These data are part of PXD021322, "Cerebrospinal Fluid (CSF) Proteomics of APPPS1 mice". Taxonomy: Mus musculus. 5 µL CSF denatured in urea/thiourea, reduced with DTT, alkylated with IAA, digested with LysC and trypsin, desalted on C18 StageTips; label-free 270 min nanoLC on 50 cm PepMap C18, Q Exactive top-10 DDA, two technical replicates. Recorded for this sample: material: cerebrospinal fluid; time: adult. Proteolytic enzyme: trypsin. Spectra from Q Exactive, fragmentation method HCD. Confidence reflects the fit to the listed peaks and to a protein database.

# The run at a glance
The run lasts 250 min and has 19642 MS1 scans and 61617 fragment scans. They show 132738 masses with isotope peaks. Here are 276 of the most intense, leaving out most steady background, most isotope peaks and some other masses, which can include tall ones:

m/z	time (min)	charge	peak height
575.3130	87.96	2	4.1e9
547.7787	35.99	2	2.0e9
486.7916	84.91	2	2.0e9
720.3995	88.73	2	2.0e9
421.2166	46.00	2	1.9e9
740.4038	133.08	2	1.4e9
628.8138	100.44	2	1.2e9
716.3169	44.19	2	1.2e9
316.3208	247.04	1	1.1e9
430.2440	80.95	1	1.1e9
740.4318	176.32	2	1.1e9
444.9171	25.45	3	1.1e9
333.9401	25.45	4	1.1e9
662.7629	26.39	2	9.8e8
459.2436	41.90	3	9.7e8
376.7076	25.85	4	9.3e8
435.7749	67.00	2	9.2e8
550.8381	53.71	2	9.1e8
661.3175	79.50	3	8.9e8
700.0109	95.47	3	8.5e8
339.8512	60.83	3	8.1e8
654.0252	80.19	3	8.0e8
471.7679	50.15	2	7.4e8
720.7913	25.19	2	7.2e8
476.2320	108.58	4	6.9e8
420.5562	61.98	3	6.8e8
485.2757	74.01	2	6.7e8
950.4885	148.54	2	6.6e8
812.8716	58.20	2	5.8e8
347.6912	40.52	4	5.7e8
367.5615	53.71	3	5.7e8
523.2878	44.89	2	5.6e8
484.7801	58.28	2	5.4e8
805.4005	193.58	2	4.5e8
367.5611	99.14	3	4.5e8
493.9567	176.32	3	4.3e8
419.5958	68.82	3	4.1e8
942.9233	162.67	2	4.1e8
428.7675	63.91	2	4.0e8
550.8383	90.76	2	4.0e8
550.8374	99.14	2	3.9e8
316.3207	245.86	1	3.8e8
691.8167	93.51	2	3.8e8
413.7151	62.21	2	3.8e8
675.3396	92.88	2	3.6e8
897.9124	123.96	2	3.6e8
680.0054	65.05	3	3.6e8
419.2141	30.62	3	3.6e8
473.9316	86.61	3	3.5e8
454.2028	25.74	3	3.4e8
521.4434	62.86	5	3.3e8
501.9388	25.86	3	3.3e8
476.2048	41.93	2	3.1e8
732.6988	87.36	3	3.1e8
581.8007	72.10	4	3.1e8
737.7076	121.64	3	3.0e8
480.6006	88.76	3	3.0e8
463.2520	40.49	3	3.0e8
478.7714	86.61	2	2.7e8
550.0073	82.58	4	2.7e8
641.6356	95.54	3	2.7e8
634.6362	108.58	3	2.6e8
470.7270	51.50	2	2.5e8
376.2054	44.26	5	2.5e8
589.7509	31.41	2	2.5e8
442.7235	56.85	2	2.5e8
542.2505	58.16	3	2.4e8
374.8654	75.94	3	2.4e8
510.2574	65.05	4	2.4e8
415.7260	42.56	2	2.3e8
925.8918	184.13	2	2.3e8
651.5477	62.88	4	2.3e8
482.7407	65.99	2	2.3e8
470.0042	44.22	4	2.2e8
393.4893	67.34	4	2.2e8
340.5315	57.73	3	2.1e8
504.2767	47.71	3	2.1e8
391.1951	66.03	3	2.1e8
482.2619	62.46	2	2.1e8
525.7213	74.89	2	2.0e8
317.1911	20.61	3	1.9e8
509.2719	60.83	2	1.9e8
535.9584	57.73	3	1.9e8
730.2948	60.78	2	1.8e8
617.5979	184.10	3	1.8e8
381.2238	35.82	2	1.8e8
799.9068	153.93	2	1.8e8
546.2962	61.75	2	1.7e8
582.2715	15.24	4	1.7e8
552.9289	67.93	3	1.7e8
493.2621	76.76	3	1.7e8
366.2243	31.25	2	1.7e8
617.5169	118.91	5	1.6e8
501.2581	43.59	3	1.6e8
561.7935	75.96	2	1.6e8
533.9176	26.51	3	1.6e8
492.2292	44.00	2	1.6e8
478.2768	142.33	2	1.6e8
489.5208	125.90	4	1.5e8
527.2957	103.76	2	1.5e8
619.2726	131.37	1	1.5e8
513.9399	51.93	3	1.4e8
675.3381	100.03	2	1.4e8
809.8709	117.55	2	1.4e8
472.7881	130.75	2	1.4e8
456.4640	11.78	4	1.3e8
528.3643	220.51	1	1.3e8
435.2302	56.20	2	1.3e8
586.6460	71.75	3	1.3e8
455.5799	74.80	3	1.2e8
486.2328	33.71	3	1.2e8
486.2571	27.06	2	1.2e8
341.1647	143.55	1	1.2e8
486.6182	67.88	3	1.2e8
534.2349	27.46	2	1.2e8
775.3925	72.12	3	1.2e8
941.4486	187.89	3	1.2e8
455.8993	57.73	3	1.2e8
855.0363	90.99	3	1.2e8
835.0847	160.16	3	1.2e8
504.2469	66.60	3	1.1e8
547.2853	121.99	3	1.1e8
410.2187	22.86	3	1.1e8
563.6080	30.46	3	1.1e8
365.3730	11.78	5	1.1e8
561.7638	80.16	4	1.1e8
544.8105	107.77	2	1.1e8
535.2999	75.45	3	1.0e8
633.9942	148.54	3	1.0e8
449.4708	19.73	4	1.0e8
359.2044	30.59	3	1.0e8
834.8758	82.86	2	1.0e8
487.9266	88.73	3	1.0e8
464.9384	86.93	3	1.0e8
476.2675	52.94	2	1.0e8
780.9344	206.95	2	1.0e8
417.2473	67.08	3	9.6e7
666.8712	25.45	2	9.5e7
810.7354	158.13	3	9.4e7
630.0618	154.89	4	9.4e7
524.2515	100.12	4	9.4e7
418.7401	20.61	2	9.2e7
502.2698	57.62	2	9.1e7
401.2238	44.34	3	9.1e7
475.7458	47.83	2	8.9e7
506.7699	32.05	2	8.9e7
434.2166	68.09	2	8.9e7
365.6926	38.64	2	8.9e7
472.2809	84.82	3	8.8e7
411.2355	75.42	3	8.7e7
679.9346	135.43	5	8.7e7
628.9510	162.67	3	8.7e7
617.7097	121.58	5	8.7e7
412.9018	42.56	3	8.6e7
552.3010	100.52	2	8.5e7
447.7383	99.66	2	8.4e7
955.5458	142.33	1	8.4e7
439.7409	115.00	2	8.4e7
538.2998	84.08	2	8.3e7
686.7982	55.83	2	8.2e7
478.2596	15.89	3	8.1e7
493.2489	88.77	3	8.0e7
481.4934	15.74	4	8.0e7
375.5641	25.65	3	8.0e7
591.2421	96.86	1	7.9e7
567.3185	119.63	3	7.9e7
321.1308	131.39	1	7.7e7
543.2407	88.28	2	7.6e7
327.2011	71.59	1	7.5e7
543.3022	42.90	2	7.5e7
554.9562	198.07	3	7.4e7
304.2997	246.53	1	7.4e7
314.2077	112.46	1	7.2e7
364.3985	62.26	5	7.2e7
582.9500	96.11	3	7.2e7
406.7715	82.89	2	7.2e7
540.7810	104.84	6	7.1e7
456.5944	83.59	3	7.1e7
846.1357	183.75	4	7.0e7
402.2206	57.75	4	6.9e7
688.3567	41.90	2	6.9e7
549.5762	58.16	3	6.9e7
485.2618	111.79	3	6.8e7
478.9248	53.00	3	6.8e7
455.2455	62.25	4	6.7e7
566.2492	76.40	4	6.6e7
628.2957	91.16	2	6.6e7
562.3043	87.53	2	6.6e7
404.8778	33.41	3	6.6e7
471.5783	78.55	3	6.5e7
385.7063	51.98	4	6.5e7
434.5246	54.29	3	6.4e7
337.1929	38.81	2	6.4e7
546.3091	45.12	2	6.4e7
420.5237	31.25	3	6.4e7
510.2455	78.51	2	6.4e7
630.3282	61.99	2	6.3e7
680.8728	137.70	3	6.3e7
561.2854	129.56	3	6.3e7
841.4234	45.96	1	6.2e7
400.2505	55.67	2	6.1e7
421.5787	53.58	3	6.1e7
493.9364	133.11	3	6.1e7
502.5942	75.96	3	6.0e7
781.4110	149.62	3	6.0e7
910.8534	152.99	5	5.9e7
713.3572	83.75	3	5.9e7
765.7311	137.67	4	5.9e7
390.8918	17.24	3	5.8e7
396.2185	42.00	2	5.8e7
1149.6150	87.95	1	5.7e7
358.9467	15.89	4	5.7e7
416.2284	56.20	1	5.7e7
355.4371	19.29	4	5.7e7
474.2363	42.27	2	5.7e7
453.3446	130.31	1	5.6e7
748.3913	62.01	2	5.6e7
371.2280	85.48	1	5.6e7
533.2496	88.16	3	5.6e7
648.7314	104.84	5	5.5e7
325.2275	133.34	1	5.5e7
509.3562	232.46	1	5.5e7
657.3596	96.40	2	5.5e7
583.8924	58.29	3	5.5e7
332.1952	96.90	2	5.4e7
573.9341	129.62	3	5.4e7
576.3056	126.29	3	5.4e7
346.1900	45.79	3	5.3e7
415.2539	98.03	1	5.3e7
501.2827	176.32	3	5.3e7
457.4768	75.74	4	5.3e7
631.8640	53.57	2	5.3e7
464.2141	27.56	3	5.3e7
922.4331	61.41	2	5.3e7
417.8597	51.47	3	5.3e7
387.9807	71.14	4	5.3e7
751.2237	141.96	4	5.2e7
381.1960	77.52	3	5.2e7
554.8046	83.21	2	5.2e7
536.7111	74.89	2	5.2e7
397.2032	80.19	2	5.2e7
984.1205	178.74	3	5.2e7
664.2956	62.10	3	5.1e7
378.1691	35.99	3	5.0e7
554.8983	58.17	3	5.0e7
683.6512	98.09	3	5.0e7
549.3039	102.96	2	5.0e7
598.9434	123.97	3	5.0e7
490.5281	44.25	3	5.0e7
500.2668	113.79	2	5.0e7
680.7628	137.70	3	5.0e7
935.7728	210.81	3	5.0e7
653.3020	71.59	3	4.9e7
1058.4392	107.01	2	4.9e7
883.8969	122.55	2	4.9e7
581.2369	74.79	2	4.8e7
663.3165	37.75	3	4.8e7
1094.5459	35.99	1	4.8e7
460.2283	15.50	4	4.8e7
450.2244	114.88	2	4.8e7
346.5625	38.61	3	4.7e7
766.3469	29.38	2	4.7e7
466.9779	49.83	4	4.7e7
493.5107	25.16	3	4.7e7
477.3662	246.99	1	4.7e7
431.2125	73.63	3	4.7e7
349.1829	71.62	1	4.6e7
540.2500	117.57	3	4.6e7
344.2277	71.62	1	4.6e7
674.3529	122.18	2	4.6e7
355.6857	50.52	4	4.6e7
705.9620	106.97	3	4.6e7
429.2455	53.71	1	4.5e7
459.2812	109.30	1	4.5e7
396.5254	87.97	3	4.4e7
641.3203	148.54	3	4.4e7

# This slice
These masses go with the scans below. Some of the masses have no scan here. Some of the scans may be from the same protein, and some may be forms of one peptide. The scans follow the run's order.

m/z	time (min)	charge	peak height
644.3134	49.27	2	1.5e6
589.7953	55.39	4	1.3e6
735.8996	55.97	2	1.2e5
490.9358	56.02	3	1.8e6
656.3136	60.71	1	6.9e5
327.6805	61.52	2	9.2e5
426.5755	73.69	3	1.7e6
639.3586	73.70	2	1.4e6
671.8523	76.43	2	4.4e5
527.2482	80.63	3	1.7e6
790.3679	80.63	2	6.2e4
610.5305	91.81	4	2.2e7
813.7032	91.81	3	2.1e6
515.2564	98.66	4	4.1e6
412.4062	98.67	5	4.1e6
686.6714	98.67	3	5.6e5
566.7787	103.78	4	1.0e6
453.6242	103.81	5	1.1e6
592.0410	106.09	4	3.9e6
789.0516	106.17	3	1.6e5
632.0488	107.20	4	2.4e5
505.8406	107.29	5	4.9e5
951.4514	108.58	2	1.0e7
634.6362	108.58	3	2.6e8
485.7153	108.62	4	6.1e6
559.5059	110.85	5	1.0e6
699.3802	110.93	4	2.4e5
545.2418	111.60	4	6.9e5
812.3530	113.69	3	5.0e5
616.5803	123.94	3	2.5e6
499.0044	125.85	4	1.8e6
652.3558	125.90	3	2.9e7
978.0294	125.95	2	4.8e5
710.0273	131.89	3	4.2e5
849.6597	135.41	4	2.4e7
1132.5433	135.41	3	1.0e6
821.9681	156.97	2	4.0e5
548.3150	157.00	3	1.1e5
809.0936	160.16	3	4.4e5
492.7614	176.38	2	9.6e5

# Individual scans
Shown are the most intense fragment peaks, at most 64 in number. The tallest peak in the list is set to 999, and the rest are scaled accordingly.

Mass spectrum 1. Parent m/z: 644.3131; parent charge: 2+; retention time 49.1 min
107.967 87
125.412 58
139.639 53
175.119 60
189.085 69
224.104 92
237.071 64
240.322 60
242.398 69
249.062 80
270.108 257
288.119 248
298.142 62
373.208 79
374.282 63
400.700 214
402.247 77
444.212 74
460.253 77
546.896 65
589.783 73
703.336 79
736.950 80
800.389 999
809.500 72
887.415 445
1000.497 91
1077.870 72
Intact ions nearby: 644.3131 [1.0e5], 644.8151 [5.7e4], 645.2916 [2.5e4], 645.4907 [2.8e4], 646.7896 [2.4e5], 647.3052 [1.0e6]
Interpretation: ESALSPGEDVQR
How sure: 0.99
Next best: none close
From: Procollagen C-endopeptidase enhancer 1 (Pcolce, Q61398)
Fragment annotation: 175.119 (y1) | 189.085 (a2) | 270.108 (b3-H2O) | 288.119 (b3) | 400.700 (y7²⁺) | 402.247 (y3) | 444.212 (y8²⁺) | 703.336 (y6) | 800.389 (y7) | 887.415 (y8) | 1000.497 (y9)

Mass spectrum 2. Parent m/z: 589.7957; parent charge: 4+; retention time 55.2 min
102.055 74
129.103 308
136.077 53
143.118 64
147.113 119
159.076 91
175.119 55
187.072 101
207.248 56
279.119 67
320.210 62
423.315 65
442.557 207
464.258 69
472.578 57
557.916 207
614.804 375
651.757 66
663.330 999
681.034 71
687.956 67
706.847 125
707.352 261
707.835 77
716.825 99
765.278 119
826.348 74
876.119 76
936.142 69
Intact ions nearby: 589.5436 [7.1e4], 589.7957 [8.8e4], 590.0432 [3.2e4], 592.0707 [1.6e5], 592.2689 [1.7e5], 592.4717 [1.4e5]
Interpretation: DAVEKESALSPGEDVQRGPQSR selected as M+1
How sure: 0.90
Next best: none close
From: Procollagen C-endopeptidase enhancer 1 (Pcolce, Q61398)
Fragment annotation: 102.055 (immonium E) | 159.076 (a2) | 175.119 (y1) | 187.072 (b2) | 442.557 (y12³⁺) | 464.258 (y8²⁺) | 614.804 (y11²⁺) | 663.330 (y12²⁺) | 706.847 (y13²⁺) | 707.352 (y13²⁺ isotope)

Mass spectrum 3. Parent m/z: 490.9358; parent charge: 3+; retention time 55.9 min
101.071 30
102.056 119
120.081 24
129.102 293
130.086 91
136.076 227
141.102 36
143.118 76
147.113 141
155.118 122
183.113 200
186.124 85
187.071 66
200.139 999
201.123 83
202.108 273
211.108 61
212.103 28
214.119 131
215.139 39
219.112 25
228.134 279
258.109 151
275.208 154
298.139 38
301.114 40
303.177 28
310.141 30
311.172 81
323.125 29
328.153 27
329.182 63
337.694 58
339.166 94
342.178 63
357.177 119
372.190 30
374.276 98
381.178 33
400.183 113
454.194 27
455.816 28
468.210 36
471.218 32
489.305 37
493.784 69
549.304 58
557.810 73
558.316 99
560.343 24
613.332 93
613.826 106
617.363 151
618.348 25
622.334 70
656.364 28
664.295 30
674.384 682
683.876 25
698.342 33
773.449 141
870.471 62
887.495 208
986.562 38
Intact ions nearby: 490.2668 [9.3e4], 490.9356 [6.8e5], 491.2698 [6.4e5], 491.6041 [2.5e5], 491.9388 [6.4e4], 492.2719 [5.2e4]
Interpretation: NLEGAVNVGGADVKK
How sure: 0.99
Next best: none close
From: Receptor-type tyrosine-protein phosphatase-like N (Ptprn, Q60673)
Fragment annotation: 102.056 (immonium E) | 129.102 (y1-H2O) | 130.086 (y1-NH3) | 147.113 (y1) | 186.124 (internal VN-CO) | 187.071 (internal EG) | 200.139 (a2) | 211.108 (b2-NH3) | 214.119 (internal VN) | 228.134 (b2) | 258.109 (internal EGA) | 275.208 (y2) | 301.114 (internal GGAD) | 329.182 (a3) | 337.694 (y7²⁺) | 339.166 (b3-H2O) | 342.178 (internal GAVN) | 357.177 (b3) | 374.276 (y3) | 468.210 (b5-NH3) | 489.305 (y4) | 493.784 (y10²⁺) | 549.304 (y12-NH3²⁺) | 557.810 (y12²⁺) | 558.316 (y12²⁺ isotope) | 560.343 (y5) | 613.332 (y13-H2O²⁺) | 613.826 (y13-NH3²⁺) | 617.363 (y6) | 622.334 (y13²⁺) | 656.364 (y7-H2O) | 674.384 (y7) | 698.342 (b7) | 773.449 (y8) | 870.471 (y9-NH3) | 887.495 (y9) | 986.562 (y10)

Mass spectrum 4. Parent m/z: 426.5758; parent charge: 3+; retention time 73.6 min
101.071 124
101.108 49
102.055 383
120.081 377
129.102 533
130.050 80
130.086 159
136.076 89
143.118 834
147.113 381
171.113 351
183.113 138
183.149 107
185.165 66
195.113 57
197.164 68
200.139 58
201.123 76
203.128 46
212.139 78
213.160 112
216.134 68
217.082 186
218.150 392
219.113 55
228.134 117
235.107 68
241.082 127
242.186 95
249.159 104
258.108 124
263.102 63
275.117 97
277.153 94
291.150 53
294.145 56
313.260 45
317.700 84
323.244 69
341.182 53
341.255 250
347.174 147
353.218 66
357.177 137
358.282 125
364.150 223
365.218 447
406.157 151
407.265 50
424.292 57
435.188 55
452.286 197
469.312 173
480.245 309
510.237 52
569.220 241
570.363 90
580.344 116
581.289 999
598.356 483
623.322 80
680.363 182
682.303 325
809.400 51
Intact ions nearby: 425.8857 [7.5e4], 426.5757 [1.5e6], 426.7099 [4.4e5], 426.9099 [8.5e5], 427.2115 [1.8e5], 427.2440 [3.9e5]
Interpretation: KLVQEVTDFAK
How sure: 0.99
Next best: none close
From: Albumin (Alb, P07724)
Fragment annotation: 101.071 (immonium Q) | 101.108 (a1) | 102.055 (immonium E) | 120.081 (immonium F) | 129.102 (y1-H2O) | 130.086 (y1-NH3) | 147.113 (y1) | 183.113 (y3²⁺) | 185.165 (internal LV-CO) | 200.139 (y2-H2O) | 201.123 (y2-NH3) | 213.160 (internal LV) | 217.082 (internal TD) | 218.150 (y2) | 219.113 (internal FA) | 228.134 (internal VQ) | 235.107 (internal DF-CO) | 242.186 (b2) | 258.108 (internal QE) | 263.102 (internal DF) | 291.150 (y5²⁺) | 313.260 (a3) | 323.244 (b3-H2O) | 341.255 (b3) | 357.177 (internal VQE) | 364.150 (internal TDF) | 365.218 (y3) | 435.188 (internal TDFA) | 452.286 (b4-NH3) | 469.312 (b4) | 480.245 (y4) | 570.363 (a5) | 580.344 (b5-H2O) | 581.289 (y5) | 598.356 (b5) | 680.363 (y6) | 809.400 (y7)

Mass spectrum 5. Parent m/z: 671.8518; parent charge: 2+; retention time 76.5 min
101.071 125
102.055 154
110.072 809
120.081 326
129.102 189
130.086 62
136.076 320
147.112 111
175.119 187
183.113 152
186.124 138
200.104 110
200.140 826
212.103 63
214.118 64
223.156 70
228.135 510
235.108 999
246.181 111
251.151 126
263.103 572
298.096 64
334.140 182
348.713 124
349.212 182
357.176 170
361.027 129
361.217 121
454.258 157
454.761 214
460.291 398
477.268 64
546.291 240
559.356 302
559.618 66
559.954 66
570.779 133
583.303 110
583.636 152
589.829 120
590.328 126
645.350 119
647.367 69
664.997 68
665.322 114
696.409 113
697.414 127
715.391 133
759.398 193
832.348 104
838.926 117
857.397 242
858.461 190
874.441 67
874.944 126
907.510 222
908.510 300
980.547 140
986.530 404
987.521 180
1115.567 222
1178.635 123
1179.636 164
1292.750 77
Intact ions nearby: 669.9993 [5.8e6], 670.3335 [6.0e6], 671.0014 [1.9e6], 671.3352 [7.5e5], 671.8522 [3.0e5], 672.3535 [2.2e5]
Against scan 3, the neutral mass is about 128.10 Da lighter. The peaks in common include that scan's b2, b3 and y1. Shifted by that mass: scan 3's y3 to 246.181 (y2 here), y7 to 546.291 (y6 here), y8 to 645.350 (y7 here), y9 to 759.398 (y8 here), y10 to 858.461 (y9 here).
Interpretation: NLEGAVNVGGADVK
How sure: 0.99
Next best: none close
From: Receptor-type tyrosine-protein phosphatase-like N (Ptprn, Q60673)
Fragment annotation: 102.055 (immonium E) | 129.102 (y1-H2O) | 130.086 (y1-NH3) | 147.112 (y1) | 200.140 (a2) | 214.118 (internal VGG) | 228.135 (b2) | 246.181 (y2) | 357.176 (b3) | 546.291 (y6) | 645.350 (y7) | 759.398 (y8) | 858.461 (y9) | 986.530 (y11) | 1115.567 (y12)

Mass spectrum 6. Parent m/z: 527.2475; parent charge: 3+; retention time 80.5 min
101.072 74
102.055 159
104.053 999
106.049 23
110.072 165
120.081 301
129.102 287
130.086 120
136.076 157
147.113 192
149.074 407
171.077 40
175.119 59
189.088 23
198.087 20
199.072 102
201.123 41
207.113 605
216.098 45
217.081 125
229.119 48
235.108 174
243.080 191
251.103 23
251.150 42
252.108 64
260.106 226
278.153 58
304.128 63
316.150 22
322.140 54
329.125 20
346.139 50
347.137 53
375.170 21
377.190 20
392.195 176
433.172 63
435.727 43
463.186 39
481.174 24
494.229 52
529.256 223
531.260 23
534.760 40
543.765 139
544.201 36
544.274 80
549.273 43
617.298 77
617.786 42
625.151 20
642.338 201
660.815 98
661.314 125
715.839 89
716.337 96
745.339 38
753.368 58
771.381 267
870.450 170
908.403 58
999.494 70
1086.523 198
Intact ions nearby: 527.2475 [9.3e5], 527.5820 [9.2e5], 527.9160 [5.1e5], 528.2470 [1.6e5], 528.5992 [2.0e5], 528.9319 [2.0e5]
Interpretation: MQSFSEVELHNMK
How sure: 0.99
Next best: none close
From: Dystroglycan 1 (Dag1, Q62165)
Fragment annotation: 101.072 (immonium Q) | 102.055 (immonium E) | 104.053 (immonium M) | 110.072 (immonium H) | 120.081 (immonium F) | 129.102 (y1-H2O) | 130.086 (y1-NH3) | 147.113 (y1) | 189.088 (internal SE-CO) | 198.087 (internal QS-H2O) | 199.072 (internal SE-H2O) | 201.123 (internal EV-CO) | 207.113 (internal SF-CO) | 216.098 (internal QS) | 217.081 (internal SE) | 229.119 (internal EV) | 235.108 (internal SF) | 243.080 (b2-NH3) | 251.150 (internal LH) | 252.108 (internal HN) | 260.106 (b2) | 278.153 (y2) | 304.128 (internal SFS-H2O) | 316.150 (internal SEV) | 322.140 (internal SFS) | 329.125 (b3-H2O) | 347.137 (b3) | 375.170 (y3-NH3) | 377.190 (y6-H2O²⁺) | 392.195 (y3) | 435.727 (y7²⁺) | 529.256 (y4) | 534.760 (y9-H2O²⁺) | 543.765 (y9²⁺) | 617.298 (y10²⁺) | 642.338 (y5) | 660.815 (y11²⁺) | 661.314 (y11²⁺ isotope) | 715.839 (y12-H2O²⁺) | 716.337 (y12-NH3²⁺) | 753.368 (y6-H2O) | 771.381 (y6) | 870.450 (y7) | 999.494 (y8) | 1086.523 (y9)

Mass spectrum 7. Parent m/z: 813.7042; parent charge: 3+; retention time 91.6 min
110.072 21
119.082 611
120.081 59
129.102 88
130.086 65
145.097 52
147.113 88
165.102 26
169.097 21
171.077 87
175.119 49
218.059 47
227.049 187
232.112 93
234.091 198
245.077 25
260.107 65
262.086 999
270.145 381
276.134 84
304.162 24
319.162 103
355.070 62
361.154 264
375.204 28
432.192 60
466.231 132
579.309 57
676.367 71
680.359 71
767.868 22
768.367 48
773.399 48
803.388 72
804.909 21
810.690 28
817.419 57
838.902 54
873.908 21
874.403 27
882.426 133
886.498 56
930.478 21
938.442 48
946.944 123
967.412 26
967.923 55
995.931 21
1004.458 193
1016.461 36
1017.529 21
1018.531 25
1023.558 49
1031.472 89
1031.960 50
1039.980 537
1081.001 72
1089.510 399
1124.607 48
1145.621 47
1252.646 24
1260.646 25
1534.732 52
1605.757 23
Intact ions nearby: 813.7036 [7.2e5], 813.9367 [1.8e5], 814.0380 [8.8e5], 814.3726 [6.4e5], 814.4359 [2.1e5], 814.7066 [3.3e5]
Interpretation: TC(cam)VADESAANC(cam)DKSLHTLFGDK
How sure: 0.99
Next best: none close
From: Albumin (Alb, P07724)
Fragment annotation: 110.072 (immonium H) | 120.081 (immonium F) | 129.102 (y1-H2O) | 130.086 (y1-NH3) | 147.113 (y1) | 232.112 (internal C(cam)V-CO) | 234.091 (a2) | 245.077 (internal DE) | 260.107 (internal C(cam)V) | 262.086 (b2) | 319.162 (y3) | 361.154 (b3) | 432.192 (b4) | 466.231 (y4) | 579.309 (y5) | 680.359 (y6) | 767.868 (y13²⁺) | 803.388 (y14²⁺) | 817.419 (y7) | 838.902 (y15²⁺) | 873.908 (y16-NH3²⁺) | 874.403 (y16-NH3²⁺ isotope) | 882.426 (y16²⁺) | 938.442 (y17-NH3²⁺) | 946.944 (y17²⁺) | 995.931 (y18-NH3²⁺) | 1004.458 (y18²⁺) | 1017.529 (y9) | 1018.531 (y9 isotope) | 1031.472 (y19-NH3²⁺) | 1039.980 (y19²⁺) | 1081.001 (y20-NH3²⁺) | 1089.510 (y20²⁺) | 1145.621 (y10) | 1260.646 (y11) | 1534.732 (y13) | 1605.757 (y14)

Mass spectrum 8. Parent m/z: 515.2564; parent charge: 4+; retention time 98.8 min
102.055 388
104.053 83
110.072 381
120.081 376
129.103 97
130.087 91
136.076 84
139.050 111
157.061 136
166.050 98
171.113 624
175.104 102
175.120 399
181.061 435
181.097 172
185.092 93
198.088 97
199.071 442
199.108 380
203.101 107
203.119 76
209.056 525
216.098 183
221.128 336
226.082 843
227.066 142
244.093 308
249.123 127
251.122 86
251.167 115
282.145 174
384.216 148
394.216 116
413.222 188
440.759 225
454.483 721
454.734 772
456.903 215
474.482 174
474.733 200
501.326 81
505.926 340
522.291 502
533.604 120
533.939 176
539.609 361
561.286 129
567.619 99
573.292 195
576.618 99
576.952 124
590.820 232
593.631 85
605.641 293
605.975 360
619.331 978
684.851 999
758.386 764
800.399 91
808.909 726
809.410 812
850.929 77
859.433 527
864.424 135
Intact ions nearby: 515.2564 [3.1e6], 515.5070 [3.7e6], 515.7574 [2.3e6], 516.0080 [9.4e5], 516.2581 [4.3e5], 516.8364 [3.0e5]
Interpretation: ENPTTFMGHYLHEVARR
How sure: 0.99
Next best: none close
From: Albumin (Alb, P07724)
Fragment annotation: 102.055 (a1) | 104.053 (immonium M) | 110.072 (immonium H) | 120.081 (immonium F) | 136.076 (immonium Y) | 171.113 (internal VA) | 175.120 (y1) | 181.097 (internal PT-H2O) | 185.092 (internal TT-H2O) | 199.108 (internal PT) | 203.101 (internal TT) | 216.098 (a2) | 221.128 (internal TF-CO) | 226.082 (b2-H2O) | 227.066 (b2-NH3) | 244.093 (b2) | 249.123 (internal TF) | 251.167 (y4²⁺) | 384.216 (y6²⁺) | 394.216 (y9³⁺) | 413.222 (y10³⁺) | 440.759 (y7²⁺) | 454.483 (y15⁴⁺) | 454.734 (y15⁴⁺ isotope) | 456.903 (y11³⁺) | 501.326 (y4) | 505.926 (y12³⁺) | 522.291 (y8²⁺) | 539.609 (y13³⁺) | 573.292 (y14³⁺) | 590.820 (y9²⁺) | 605.641 (y15³⁺) | 605.975 (y15³⁺ isotope) | 619.331 (y10²⁺) | 684.851 (y11²⁺) | 758.386 (y12²⁺) | 800.399 (y13-NH3²⁺) | 808.909 (y13²⁺) | 809.410 (y13²⁺ isotope) | 859.433 (y14²⁺)

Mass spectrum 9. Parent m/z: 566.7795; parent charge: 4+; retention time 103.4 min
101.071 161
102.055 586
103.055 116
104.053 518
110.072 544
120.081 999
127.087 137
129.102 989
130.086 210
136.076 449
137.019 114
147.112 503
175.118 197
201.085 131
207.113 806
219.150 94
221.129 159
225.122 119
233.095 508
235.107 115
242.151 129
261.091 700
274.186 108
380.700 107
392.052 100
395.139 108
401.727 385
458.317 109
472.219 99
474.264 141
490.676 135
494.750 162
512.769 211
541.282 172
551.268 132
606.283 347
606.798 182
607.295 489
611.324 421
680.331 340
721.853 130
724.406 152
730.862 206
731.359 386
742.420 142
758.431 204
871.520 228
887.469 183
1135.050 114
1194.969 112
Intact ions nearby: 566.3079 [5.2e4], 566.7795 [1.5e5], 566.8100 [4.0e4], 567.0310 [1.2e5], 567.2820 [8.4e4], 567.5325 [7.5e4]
Interpretation: SFKENPTTFMGHYLHEVAR
How sure: 0.99
Next best: none close
From: Albumin (Alb, P07724)
Fragment annotation: 102.055 (immonium E) | 104.053 (immonium M) | 110.072 (immonium H) | 120.081 (immonium F) | 136.076 (immonium Y) | 175.118 (y1) | 207.113 (a2) | 235.107 (b2) | 474.264 (y4) | 512.769 (y8²⁺) | 541.282 (y9²⁺) | 551.268 (internal HYLH) | 606.283 (b5) | 606.798 (y10²⁺) | 611.324 (y5) | 680.331 (y11²⁺) | 721.853 (y12-H2O²⁺) | 724.406 (y6) | 730.862 (y12²⁺) | 887.469 (y7)

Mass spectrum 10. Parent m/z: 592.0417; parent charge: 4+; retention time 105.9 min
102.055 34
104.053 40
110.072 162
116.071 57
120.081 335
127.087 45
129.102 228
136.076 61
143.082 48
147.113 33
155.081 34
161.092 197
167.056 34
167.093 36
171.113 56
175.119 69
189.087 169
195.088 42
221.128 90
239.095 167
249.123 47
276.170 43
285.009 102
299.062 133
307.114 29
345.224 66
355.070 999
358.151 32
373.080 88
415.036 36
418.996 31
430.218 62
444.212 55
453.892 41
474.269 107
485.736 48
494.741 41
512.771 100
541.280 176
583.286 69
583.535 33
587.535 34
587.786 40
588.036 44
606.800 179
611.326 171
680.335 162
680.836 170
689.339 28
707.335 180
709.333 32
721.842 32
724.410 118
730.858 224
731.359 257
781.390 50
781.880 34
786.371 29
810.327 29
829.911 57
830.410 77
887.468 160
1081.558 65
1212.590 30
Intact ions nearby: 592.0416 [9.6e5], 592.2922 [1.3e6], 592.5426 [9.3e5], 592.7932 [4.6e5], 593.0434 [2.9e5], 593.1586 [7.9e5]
Compared with scan 9, this peptide measures about 101.05 Da heavier. Shared peaks include that scan's y5, y6, y7, y8²⁺, y9²⁺, y10²⁺, y11²⁺ and y12²⁺. Shifted by that mass: scan 9's b5 to 707.335 (b6 here).
Interpretation: TSFKENPTTFMGHYLHEVAR
How sure: 0.99
Next best: none close
From: Albumin (Alb, P07724)
Fragment annotation: 102.055 (immonium E) | 104.053 (immonium M) | 110.072 (immonium H) | 120.081 (immonium F) | 136.076 (immonium Y) | 161.092 (a2) | 167.093 (internal GH-CO) | 171.113 (internal VA) | 175.119 (y1) | 189.087 (b2) | 195.088 (internal GH) | 221.128 (internal TF-CO) | 249.123 (internal TF) | 276.170 (internal FK) | 345.224 (y3) | 358.151 (internal GHY) | 444.212 (b8-H2O²⁺) | 453.892 (y11³⁺) | 474.269 (y4) | 494.741 (b9-H2O²⁺) | 512.771 (y8²⁺) | 541.280 (y9²⁺) | 587.535 (precursor-H2O⁴⁺) | 587.786 (precursor-NH3⁴⁺) | 588.036 (precursor-NH3⁴⁺ isotope) | 606.800 (y10²⁺) | 611.326 (y5) | 680.335 (y11²⁺) | 680.836 (y11²⁺ isotope) | 707.335 (b6) | 724.410 (y6) | 730.858 (y12²⁺) | 731.359 (y12²⁺ isotope) | 781.390 (y13²⁺) | 786.371 (b7-H2O) | 829.911 (y14²⁺) | 830.410 (y14²⁺ isotope) | 887.468 (y7) | 1081.558 (y9) | 1212.590 (y10)

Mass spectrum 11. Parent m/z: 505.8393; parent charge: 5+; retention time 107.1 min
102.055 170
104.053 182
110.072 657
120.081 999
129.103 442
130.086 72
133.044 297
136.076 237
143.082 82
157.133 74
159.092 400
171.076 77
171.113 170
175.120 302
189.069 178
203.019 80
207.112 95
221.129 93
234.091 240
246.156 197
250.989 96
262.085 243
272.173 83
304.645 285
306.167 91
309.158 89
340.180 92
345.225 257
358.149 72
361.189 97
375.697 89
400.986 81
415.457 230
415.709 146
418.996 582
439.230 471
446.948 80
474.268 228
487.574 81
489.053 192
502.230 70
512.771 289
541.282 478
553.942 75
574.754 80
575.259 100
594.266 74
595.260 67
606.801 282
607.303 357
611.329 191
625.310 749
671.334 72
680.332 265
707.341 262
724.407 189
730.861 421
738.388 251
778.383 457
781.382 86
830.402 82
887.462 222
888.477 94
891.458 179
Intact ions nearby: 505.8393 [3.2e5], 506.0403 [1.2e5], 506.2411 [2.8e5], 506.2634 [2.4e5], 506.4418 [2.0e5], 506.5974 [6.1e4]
Compared with scan 10, the neutral mass is about 160.02 Da heavier. Shared peaks include scan 10's y5, y6, y8²⁺, y9²⁺, y10²⁺, y11²⁺, y12²⁺ and y13²⁺.
Interpretation: C(cam)TSFKENPTTFMGHYLHEVAR
How sure: 0.99
Next best: none close
From: Albumin (Alb, P07724)
Fragment annotation: 102.055 (immonium E) | 104.053 (immonium M) | 110.072 (immonium H) | 120.081 (immonium F) | 133.044 (a1) | 136.076 (immonium Y) | 171.113 (internal VA) | 175.120 (y1) | 189.069 (internal MG) | 234.091 (a2) | 246.156 (y2) | 262.085 (b2) | 306.167 (y5²⁺) | 345.225 (y3) | 358.149 (internal GHY) | 361.189 (y9³⁺) | 474.268 (y4) | 487.574 (y12³⁺) | 512.771 (y8²⁺) | 541.282 (y9²⁺) | 574.754 (b10-H2O²⁺) | 575.259 (b10-H2O²⁺ isotope) | 606.801 (y10²⁺) | 607.303 (y10²⁺ isotope) | 611.329 (y5) | 671.334 (y11-H2O²⁺) | 680.332 (y11²⁺) | 724.407 (y6) | 730.861 (y12²⁺) | 781.382 (y13²⁺)

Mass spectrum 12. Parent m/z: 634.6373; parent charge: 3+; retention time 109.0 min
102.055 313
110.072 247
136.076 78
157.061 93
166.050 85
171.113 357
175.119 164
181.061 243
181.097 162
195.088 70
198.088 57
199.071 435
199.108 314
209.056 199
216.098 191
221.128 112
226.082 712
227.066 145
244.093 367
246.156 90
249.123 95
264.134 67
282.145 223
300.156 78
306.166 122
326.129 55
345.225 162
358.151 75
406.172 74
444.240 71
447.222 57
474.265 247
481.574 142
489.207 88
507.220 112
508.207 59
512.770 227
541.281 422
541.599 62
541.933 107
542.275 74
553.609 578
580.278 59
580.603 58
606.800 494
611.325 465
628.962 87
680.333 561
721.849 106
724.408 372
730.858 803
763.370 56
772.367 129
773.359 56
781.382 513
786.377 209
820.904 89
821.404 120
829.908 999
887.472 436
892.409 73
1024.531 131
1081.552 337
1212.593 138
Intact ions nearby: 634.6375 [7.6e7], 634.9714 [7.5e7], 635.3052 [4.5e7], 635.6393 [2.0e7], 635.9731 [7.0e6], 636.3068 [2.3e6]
Relative to scan 8, the neutral mass is about 156.11 Da lighter. Shared peaks include scan 8's b2 and y1. Shifted by that mass, divided by the ion's charge: that scan's y4 to 345.225 (y3 here), y6²⁺ to 306.166 (y5²⁺ here), y8²⁺ to 444.240 (y7²⁺ here), y9²⁺ to 512.770 (y8²⁺ here), y10²⁺ to 541.281 (y9²⁺ here).
Interpretation: ENPTTFMGHYLHEVAR
How sure: 0.99
Next best: none close
From: Albumin (Alb, P07724)
Fragment annotation: 102.055 (a1) | 110.072 (immonium H) | 136.076 (immonium Y) | 171.113 (internal VA) | 175.119 (y1) | 181.097 (internal PT-H2O) | 195.088 (internal GH) | 199.108 (internal PT) | 216.098 (a2) | 221.128 (internal TF-CO) | 226.082 (b2-H2O) | 227.066 (b2-NH3) | 244.093 (b2) | 246.156 (y2) | 249.123 (internal TF) | 282.145 (internal PTT-H2O) | 300.156 (internal PTT) | 306.166 (y5²⁺) | 326.129 (internal MGH) | 345.225 (y3) | 358.151 (internal GHY) | 444.240 (y7²⁺) | 447.222 (internal PTTF) | 474.265 (y4) | 512.770 (y8²⁺) | 541.281 (y9²⁺) | 553.609 (y14³⁺) | 606.800 (y10²⁺) | 611.325 (y5) | 628.962 (precursor-NH3³⁺) | 680.333 (y11²⁺) | 721.849 (y12-H2O²⁺) | 724.408 (y6) | 730.858 (y12²⁺) | 781.382 (y13²⁺) | 820.904 (y14-H2O²⁺) | 821.404 (y14-H2O²⁺ isotope) | 829.908 (y14²⁺) | 887.472 (y7) | 1024.531 (y8) | 1081.552 (y9) | 1212.593 (y10)

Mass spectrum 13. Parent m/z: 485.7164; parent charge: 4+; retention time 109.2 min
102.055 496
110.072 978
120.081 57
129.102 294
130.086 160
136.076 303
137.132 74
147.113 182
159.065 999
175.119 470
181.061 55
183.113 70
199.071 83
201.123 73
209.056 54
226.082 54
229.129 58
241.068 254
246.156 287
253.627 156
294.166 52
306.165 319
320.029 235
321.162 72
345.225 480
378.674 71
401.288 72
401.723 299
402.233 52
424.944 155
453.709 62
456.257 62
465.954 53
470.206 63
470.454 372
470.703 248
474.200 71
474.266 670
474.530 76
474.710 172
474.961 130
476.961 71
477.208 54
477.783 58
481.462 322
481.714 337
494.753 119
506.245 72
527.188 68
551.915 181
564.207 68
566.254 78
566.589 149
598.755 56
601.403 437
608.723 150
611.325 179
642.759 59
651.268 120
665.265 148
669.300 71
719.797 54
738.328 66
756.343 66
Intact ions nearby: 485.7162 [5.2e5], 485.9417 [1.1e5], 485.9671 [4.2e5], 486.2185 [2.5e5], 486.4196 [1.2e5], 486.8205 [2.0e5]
Interpretation: ENPTTFMGHYLHEVAR and a calcium ion in place of two protons (+37.947 Da), position not fixed by the fragments
How sure: 0.40
Next best: none of these (prob. 0.60)
From: Albumin (Alb, P07724), if the peptide is right
Fragment annotation: 102.055 (immonium E) | 110.072 (immonium H) | 120.081 (immonium F) | 136.076 (immonium Y) | 175.119 (y1) | 229.129 (y2-NH3) | 246.156 (y2) | 306.165 (y5²⁺) | 345.225 (y3) | 456.257 (y4-H2O) | 474.266 (y4) | 481.462 (precursor-NH3⁴⁺) | 481.714 (precursor-NH3⁴⁺ isotope) | 527.188 (b9²⁺) | 608.723 (b10²⁺) | 611.325 (y5) | 665.265 (b11²⁺)

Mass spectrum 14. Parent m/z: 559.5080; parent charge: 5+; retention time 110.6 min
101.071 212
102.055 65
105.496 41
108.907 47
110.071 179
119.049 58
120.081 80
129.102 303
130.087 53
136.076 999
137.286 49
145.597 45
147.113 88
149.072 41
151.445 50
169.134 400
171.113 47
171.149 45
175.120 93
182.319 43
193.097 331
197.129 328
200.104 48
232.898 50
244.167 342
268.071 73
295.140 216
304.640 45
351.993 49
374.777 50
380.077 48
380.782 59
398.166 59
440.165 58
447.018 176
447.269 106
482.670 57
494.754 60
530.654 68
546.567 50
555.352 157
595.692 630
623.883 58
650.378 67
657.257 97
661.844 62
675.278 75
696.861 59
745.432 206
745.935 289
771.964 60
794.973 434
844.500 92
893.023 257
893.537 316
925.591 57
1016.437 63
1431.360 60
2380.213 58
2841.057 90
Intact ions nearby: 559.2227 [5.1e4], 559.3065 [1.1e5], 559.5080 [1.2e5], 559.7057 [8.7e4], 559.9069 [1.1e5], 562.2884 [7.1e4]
Interpretation: EGAMSAQLGYPVVGWHIANKKPTLPK selected as M+1
How sure: 0.90
Next best: none close
From: Dystroglycan 1 (Dag1, Q62165)
Fragment annotation: 101.071 (immonium Q) | 102.055 (a1) | 110.071 (immonium H) | 129.102 (y1-H2O) | 130.087 (y1-NH3) | 136.076 (immonium Y) | 147.113 (y1) | 169.134 (internal PV-CO) | 171.113 (internal LG) | 197.129 (internal PV) | 200.104 (internal AQ) | 244.167 (y2) | 555.352 (y5) | 595.692 (y16³⁺) | 623.883 (y11²⁺) | 657.257 (b7-H2O) | 675.278 (b7) | 745.432 (y13²⁺) | 745.935 (y13²⁺ isotope) | 794.973 (y14²⁺) | 844.500 (y15²⁺) | 893.023 (y16²⁺) | 925.591 (y8)

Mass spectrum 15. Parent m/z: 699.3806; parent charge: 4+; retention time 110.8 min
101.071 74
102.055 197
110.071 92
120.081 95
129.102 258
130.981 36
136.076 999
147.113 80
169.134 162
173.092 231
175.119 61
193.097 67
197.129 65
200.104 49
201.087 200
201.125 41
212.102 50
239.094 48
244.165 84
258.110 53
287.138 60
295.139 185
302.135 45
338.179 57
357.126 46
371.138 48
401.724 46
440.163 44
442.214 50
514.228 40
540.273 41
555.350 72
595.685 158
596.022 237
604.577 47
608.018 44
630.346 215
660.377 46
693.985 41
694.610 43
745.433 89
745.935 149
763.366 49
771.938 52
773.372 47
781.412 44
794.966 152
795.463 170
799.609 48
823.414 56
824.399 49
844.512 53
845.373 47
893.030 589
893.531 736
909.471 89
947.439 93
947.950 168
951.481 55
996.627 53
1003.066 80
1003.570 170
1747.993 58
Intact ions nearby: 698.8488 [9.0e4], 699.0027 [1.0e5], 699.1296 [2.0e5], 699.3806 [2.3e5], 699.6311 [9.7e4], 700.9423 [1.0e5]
Interpretation: EGAMSAQLGYPVVGWHIANKKPTLPK selected as M+2
How sure: 0.90
Next best: none close
From: Dystroglycan 1 (Dag1, Q62165)
Fragment annotation: 101.071 (immonium Q) | 102.055 (a1) | 110.071 (immonium H) | 129.102 (y1-H2O) | 136.076 (immonium Y) | 147.113 (y1) | 244.165 (y2) | 258.110 (b3) | 287.138 (internal SAQ) | 371.138 (b4-H2O) | 555.350 (y5) | 595.685 (y16³⁺) | 596.022 (y16³⁺ isotope) | 694.610 (precursor-NH3⁴⁺) | 745.433 (y13²⁺) | 745.935 (y13²⁺ isotope) | 794.966 (y14²⁺) | 795.463 (y14²⁺ isotope) | 844.512 (y15²⁺) | 845.373 (b9) | 893.030 (y16²⁺) | 893.531 (y16²⁺ isotope) | 996.627 (y9) | 1003.066 (y18²⁺) | 1003.570 (y18²⁺ isotope)

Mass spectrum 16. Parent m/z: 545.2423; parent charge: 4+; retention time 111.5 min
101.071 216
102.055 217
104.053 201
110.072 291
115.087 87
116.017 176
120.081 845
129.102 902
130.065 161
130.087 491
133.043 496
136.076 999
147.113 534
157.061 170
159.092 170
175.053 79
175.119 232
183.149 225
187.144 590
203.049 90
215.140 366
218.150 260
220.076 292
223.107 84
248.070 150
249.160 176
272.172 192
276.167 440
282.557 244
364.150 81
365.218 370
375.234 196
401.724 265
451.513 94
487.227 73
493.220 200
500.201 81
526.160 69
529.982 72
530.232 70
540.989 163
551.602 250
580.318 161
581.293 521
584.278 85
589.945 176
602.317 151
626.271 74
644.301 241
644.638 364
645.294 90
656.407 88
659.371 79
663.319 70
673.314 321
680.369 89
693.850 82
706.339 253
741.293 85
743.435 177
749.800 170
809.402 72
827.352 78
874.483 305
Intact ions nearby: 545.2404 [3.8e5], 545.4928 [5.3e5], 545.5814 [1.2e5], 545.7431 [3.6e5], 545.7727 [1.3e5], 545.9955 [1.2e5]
Interpretation: unidentified

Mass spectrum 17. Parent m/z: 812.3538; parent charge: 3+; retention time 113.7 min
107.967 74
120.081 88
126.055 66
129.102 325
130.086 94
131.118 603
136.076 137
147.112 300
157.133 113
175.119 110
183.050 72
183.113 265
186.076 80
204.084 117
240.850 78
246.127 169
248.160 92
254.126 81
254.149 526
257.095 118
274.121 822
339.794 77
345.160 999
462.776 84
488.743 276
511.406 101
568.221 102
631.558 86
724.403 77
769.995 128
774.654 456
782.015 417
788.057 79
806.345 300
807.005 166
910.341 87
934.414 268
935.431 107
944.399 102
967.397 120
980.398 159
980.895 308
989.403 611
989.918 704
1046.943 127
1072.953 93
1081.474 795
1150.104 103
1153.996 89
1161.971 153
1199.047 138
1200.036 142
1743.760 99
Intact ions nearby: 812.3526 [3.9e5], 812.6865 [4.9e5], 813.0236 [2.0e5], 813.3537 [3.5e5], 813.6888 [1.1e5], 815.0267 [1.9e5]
Interpretation: LC(cam)AIPNLRENYGELADC(cam)C(cam)TK with a calcium ion in place of two protons (+37.947 Da); the site is not settled
How sure: 0.40
Next best: none of these (prob. 0.60)
From: Albumin (Alb, P07724), if the peptide is right
Fragment annotation: 129.102 (y1-H2O) | 130.086 (y1-NH3) | 136.076 (immonium Y) | 147.112 (y1) | 246.127 (a2) | 248.160 (y2) | 274.121 (b2) | 345.160 (b3) | 568.221 (y4) | 774.654 (y19³⁺) | 806.345 (precursor-H2O³⁺) | 934.414 (b16²⁺) | 980.398 (y16-H2O²⁺) | 980.895 (y16-NH3²⁺) | 989.403 (y16²⁺) | 1072.953 (y18-NH3²⁺) | 1081.474 (y18²⁺)

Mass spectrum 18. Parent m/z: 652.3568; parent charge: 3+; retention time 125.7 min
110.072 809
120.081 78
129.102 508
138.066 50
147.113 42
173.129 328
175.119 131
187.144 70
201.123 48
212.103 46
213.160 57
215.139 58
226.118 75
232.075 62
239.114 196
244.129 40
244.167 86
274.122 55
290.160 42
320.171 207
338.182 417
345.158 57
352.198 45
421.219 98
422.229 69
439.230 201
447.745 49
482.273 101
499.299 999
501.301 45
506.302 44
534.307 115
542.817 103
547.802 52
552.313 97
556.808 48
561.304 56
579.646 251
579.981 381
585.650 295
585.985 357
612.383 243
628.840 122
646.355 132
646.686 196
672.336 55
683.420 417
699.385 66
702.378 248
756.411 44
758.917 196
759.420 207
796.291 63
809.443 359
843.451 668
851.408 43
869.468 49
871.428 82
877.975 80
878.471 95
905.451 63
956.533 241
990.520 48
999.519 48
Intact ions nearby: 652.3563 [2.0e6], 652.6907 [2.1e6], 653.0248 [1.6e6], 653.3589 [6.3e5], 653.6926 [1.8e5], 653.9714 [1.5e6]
Interpretation: SLHTLFGDKLC(cam)AIPNLR
How sure: 0.99
Next best: none close
From: Albumin (Alb, P07724)
Fragment annotation: 110.072 (immonium H) | 120.081 (immonium F) | 173.129 (a2) | 175.119 (y1) | 187.144 (internal TL-CO) | 201.123 (b2) | 212.103 (internal PN) | 215.139 (internal TL) | 232.075 (internal C(cam)A) | 239.114 (internal HT) | 244.129 (internal DK) | 274.122 (internal LC(cam)) | 320.171 (b3-H2O) | 338.182 (b3) | 345.158 (internal LC(cam)A) | 352.198 (internal LHT) | 421.219 (b4-H2O) | 422.229 (y7²⁺) | 439.230 (b4) | 482.273 (y4-NH3) | 499.299 (y4) | 534.307 (b5-H2O) | 542.817 (y9²⁺) | 547.802 (b10-H2O²⁺) | 552.313 (b5) | 556.808 (b10²⁺) | 585.650 (y15³⁺) | 585.985 (y15³⁺ isotope) | 612.383 (y5) | 628.840 (y11²⁺) | 646.355 (precursor-H2O³⁺) | 646.686 (precursor-NH3³⁺) | 672.336 (b12²⁺) | 683.420 (y6) | 699.385 (b6) | 702.378 (y12²⁺) | 758.917 (y13²⁺) | 759.420 (y13²⁺ isotope) | 809.443 (y14²⁺) | 843.451 (y7) | 871.428 (b8) | 877.975 (y15²⁺) | 878.471 (y15²⁺ isotope) | 956.533 (y8) | 999.519 (b9)

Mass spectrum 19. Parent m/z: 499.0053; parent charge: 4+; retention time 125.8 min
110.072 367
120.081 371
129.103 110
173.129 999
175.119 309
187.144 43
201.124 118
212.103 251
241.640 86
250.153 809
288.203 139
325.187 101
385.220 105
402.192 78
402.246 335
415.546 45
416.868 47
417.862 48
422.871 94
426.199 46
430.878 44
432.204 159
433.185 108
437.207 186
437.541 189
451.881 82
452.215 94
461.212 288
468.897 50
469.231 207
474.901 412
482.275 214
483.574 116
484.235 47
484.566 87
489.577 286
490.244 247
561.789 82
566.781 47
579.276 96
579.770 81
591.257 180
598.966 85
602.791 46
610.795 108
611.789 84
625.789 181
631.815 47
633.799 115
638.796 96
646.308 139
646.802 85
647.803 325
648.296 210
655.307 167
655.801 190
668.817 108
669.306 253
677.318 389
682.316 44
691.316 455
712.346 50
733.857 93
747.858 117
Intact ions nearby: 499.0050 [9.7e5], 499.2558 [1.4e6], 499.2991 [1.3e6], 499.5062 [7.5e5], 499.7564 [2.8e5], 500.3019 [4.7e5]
Interpretation: SLHTLFGDKLC(cam)AIPNLR + a calcium ion in place of two protons (+37.947 Da) (site open)
How sure: 0.40
Next best: none of these (prob. 0.60)
From: Albumin (Alb, P07724), if the peptide is right
Fragment annotation: 110.072 (immonium H) | 120.081 (immonium F) | 173.129 (a2) | 175.119 (y1) | 201.124 (b2) | 212.103 (internal PN) | 241.640 (y4-NH3²⁺) | 250.153 (y4²⁺) | 288.203 (y2) | 325.187 (internal IPN) | 385.220 (y3-NH3) | 402.246 (y3) | 461.212 (b12³⁺) | 482.275 (y4-NH3) | 566.781 (b10-H2O²⁺) | 610.795 (y10-NH3²⁺) | 655.801 (b11²⁺) | 682.316 (b12-H2O²⁺) | 691.316 (b12²⁺) | 712.346 (y12-H2O²⁺) | 747.858 (b13²⁺)

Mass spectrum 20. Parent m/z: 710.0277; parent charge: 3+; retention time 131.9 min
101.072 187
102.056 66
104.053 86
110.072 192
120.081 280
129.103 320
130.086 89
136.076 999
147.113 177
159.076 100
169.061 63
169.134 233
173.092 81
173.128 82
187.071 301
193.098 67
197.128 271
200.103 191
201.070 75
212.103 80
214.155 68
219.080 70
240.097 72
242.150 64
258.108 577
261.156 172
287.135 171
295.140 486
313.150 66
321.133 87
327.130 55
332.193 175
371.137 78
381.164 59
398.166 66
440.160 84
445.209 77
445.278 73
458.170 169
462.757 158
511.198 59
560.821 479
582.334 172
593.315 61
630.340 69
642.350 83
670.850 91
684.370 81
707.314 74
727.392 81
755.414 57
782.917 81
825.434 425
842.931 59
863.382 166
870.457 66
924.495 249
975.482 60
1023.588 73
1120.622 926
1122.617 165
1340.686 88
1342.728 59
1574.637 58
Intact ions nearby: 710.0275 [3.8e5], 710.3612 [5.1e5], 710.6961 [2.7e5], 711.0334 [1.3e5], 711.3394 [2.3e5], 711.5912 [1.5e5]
Interpretation: EGAMSAQLGYPVVGWHIANK
How sure: 0.99
Next best: none close
From: Dystroglycan 1 (Dag1, Q62165)
Fragment annotation: 101.072 (immonium Q) | 102.056 (a1) | 104.053 (immonium M) | 110.072 (immonium H) | 129.103 (y1-H2O) | 130.086 (y1-NH3) | 136.076 (immonium Y) | 147.113 (y1) | 159.076 (a2) | 169.061 (b2-H2O) | 169.134 (internal PV-CO) | 187.071 (b2) | 197.128 (internal PV) | 200.103 (internal AQ) | 201.070 (internal MS-H2O) | 214.155 (internal QL-CO) | 219.080 (internal MS) | 240.097 (b3-H2O) | 242.150 (internal QL) | 258.108 (b3) | 261.156 (y2) | 287.135 (internal SAQ) | 332.193 (y3) | 371.137 (b4-H2O) | 381.164 (internal GWH) | 445.278 (y4) | 458.170 (b5-H2O) | 462.757 (y8²⁺) | 560.821 (y10²⁺) | 582.334 (y5) | 642.350 (y11²⁺) | 670.850 (y12²⁺) | 727.392 (y13²⁺) | 782.917 (y14-NH3²⁺) | 825.434 (y7) | 870.457 (y16²⁺) | 924.495 (y8) | 1023.588 (y9) | 1120.622 (y10) | 1340.686 (y12)

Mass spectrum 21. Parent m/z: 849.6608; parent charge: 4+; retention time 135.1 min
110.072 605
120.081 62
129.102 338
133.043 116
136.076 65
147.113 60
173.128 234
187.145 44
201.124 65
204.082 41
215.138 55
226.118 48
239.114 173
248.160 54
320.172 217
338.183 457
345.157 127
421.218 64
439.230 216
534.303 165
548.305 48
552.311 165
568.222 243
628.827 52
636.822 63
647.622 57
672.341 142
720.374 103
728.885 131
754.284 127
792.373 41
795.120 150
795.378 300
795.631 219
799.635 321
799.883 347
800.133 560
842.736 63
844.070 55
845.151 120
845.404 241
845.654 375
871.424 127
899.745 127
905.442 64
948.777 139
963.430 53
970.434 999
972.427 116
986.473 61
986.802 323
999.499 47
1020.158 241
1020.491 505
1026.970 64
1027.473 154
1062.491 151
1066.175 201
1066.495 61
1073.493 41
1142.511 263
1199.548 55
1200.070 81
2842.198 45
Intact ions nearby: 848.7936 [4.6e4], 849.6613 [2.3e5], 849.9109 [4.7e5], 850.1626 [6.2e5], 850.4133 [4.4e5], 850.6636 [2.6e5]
Against scan 18, this peptide measures about 1440.57 Da heavier. The peaks in common include that scan's b2, b3, b4, b5, b8 and b12²⁺. Moved by the same mass, divided by the ion's charge: scan 18's y7²⁺ to 1142.511 (y19²⁺ here).
Interpretation: SLHTLFGDKLC(cam)AIPNLRENYGELADC(cam)C(cam)TK
How sure: 0.99
Next best: none close
From: Albumin (Alb, P07724)
Fragment annotation: 110.072 (immonium H) | 120.081 (immonium F) | 129.102 (y1-H2O) | 133.043 (immonium C(cam)) | 136.076 (immonium Y) | 147.113 (y1) | 173.128 (a2) | 187.145 (internal TL-CO) | 201.124 (b2) | 215.138 (internal TL) | 239.114 (internal HT) | 248.160 (y2) | 320.172 (b3-H2O) | 338.183 (b3) | 345.157 (internal LC(cam)A) | 421.218 (b4-H2O) | 439.230 (b4) | 534.303 (b5-H2O) | 552.311 (b5) | 568.222 (y4) | 636.822 (b11²⁺) | 672.341 (b12²⁺) | 720.374 (b13-NH3²⁺) | 728.885 (b13²⁺) | 754.284 (y6) | 799.635 (y27⁴⁺) | 799.883 (y27⁴⁺ isotope) | 800.133 (y27⁴⁺ 2nd isotope) | 845.151 (precursor-H2O⁴⁺) | 845.404 (precursor-NH3⁴⁺) | 845.654 (precursor-NH3⁴⁺ isotope) | 871.424 (b8) | 899.745 (y23³⁺) | 948.777 (y24³⁺) | 970.434 (y16²⁺) | 986.473 (y25³⁺) | 1020.158 (y26³⁺) | 1020.491 (y26³⁺ isotope) | 1026.970 (y17²⁺) | 1027.473 (y17²⁺ isotope) | 1062.491 (y18²⁺) | 1142.511 (y19²⁺)

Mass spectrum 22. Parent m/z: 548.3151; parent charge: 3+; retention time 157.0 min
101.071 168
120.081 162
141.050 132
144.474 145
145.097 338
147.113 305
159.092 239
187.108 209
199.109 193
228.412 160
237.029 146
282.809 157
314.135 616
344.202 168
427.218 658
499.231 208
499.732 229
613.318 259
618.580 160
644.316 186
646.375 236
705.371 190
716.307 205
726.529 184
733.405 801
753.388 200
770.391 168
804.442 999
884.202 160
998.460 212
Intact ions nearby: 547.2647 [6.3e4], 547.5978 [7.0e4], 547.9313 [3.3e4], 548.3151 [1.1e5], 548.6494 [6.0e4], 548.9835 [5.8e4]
Interpretation: VSIPTDLIASSGEIIK
How sure: 0.90
Next best: none close
From: Dystroglycan 1 (Dag1, Q62165)
Fragment annotation: 147.113 (y1) | 187.108 (b2) | 314.135 (internal PTD) | 427.218 (internal IPTD) | 613.318 (b6) | 646.375 (y6) | 733.405 (y7) | 804.442 (y8)

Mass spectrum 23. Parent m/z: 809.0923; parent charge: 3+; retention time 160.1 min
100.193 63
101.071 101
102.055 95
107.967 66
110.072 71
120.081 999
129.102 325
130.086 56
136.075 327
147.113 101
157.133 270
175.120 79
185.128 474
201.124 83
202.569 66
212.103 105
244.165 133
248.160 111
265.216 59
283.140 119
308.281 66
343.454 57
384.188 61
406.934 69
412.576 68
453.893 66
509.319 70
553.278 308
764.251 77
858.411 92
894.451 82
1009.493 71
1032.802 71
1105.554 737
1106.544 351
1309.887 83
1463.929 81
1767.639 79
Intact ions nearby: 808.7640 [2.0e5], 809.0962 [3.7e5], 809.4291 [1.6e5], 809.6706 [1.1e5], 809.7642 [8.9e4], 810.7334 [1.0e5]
Interpretation: no confident match

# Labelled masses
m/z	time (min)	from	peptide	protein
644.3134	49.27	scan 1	ESALSPGEDVQR	Pcolce
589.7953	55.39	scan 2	DAVEKESALSPGEDVQRGPQSR selected as M+1	Pcolce
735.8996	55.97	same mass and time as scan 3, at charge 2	NLEGAVNVGGADVKK	Ptprn
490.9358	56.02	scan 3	NLEGAVNVGGADVKK	Ptprn
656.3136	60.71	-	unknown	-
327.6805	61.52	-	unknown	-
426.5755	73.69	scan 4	KLVQEVTDFAK	Alb
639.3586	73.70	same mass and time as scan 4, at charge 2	KLVQEVTDFAK	Alb
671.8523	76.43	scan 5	NLEGAVNVGGADVK	Ptprn
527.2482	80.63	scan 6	MQSFSEVELHNMK	Dag1
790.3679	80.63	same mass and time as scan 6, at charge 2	MQSFSEVELHNMK	Dag1
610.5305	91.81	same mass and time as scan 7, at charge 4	TC(cam)VADESAANC(cam)DKSLHTLFGDK	Alb
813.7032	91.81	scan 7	TC(cam)VADESAANC(cam)DKSLHTLFGDK	Alb
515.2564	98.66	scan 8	ENPTTFMGHYLHEVARR	Alb
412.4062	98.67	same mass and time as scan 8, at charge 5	ENPTTFMGHYLHEVARR	Alb
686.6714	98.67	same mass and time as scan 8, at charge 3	ENPTTFMGHYLHEVARR	Alb
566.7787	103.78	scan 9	SFKENPTTFMGHYLHEVAR	Alb
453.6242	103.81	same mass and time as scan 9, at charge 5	SFKENPTTFMGHYLHEVAR	Alb
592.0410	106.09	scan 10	TSFKENPTTFMGHYLHEVAR	Alb
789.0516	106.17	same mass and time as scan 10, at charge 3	TSFKENPTTFMGHYLHEVAR	Alb
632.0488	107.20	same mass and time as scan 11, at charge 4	C(cam)TSFKENPTTFMGHYLHEVAR	Alb
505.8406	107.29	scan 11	C(cam)TSFKENPTTFMGHYLHEVAR	Alb
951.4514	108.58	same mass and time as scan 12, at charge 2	ENPTTFMGHYLHEVAR	Alb
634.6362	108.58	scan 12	ENPTTFMGHYLHEVAR	Alb
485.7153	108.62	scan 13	ENPTTFMGHYLHEVAR and a calcium ion in place of two protons (+37.947 Da), position not fixed by the fragments (only a guess)	Alb, if the peptide is right
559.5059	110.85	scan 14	EGAMSAQLGYPVVGWHIANKKPTLPK selected as M+1	Dag1
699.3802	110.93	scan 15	EGAMSAQLGYPVVGWHIANKKPTLPK selected as M+2	Dag1
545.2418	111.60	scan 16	unknown	-
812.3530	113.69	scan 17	LC(cam)AIPNLRENYGELADC(cam)C(cam)TK with a calcium ion in place of two protons (+37.947 Da); the site is not settled (only a guess)	Alb, if the peptide is right
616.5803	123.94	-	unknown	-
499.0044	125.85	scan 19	SLHTLFGDKLC(cam)AIPNLR with a calcium ion in place of two protons (+37.947 Da) (unlocalised) (only a guess)	Alb, if the peptide is right
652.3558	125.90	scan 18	SLHTLFGDKLC(cam)AIPNLR	Alb
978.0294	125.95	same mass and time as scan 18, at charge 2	SLHTLFGDKLC(cam)AIPNLR	Alb
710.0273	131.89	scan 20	EGAMSAQLGYPVVGWHIANK	Dag1
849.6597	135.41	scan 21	SLHTLFGDKLC(cam)AIPNLRENYGELADC(cam)C(cam)TK	Alb
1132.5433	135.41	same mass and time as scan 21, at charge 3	SLHTLFGDKLC(cam)AIPNLRENYGELADC(cam)C(cam)TK	Alb
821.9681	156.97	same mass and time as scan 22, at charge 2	VSIPTDLIASSGEIIK	Dag1
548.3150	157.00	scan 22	VSIPTDLIASSGEIIK	Dag1
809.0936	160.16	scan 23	unknown	-
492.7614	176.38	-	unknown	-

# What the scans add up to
- Scans 1 and 2: 2 peptides of Procollagen C-endopeptidase enhancer 1 (Pcolce, Q61398). These scans cover residues 275-296 of its 468 residues.
- Scans 3 and 5: 2 peptides of Receptor-type tyrosine-protein phosphatase-like N (Ptprn, Q60673). These scans cover residues 373-387 of its 979 residues.
- Scans 4, 7, 8, 9, 10, 11, 12, 18 and 21: 9 peptides of Albumin (Alb, P07724). These scans cover residues 65-117 and 148-169 of its 608 residues. Scans 13, 17 and 19 may belong here too.
- Scans 6, 14, 15, 20 and 22: 4 peptides of Dystroglycan 1 (Dag1, Q62165). These scans cover residues 78-93, 212-224 and 281-306 of its 893 residues.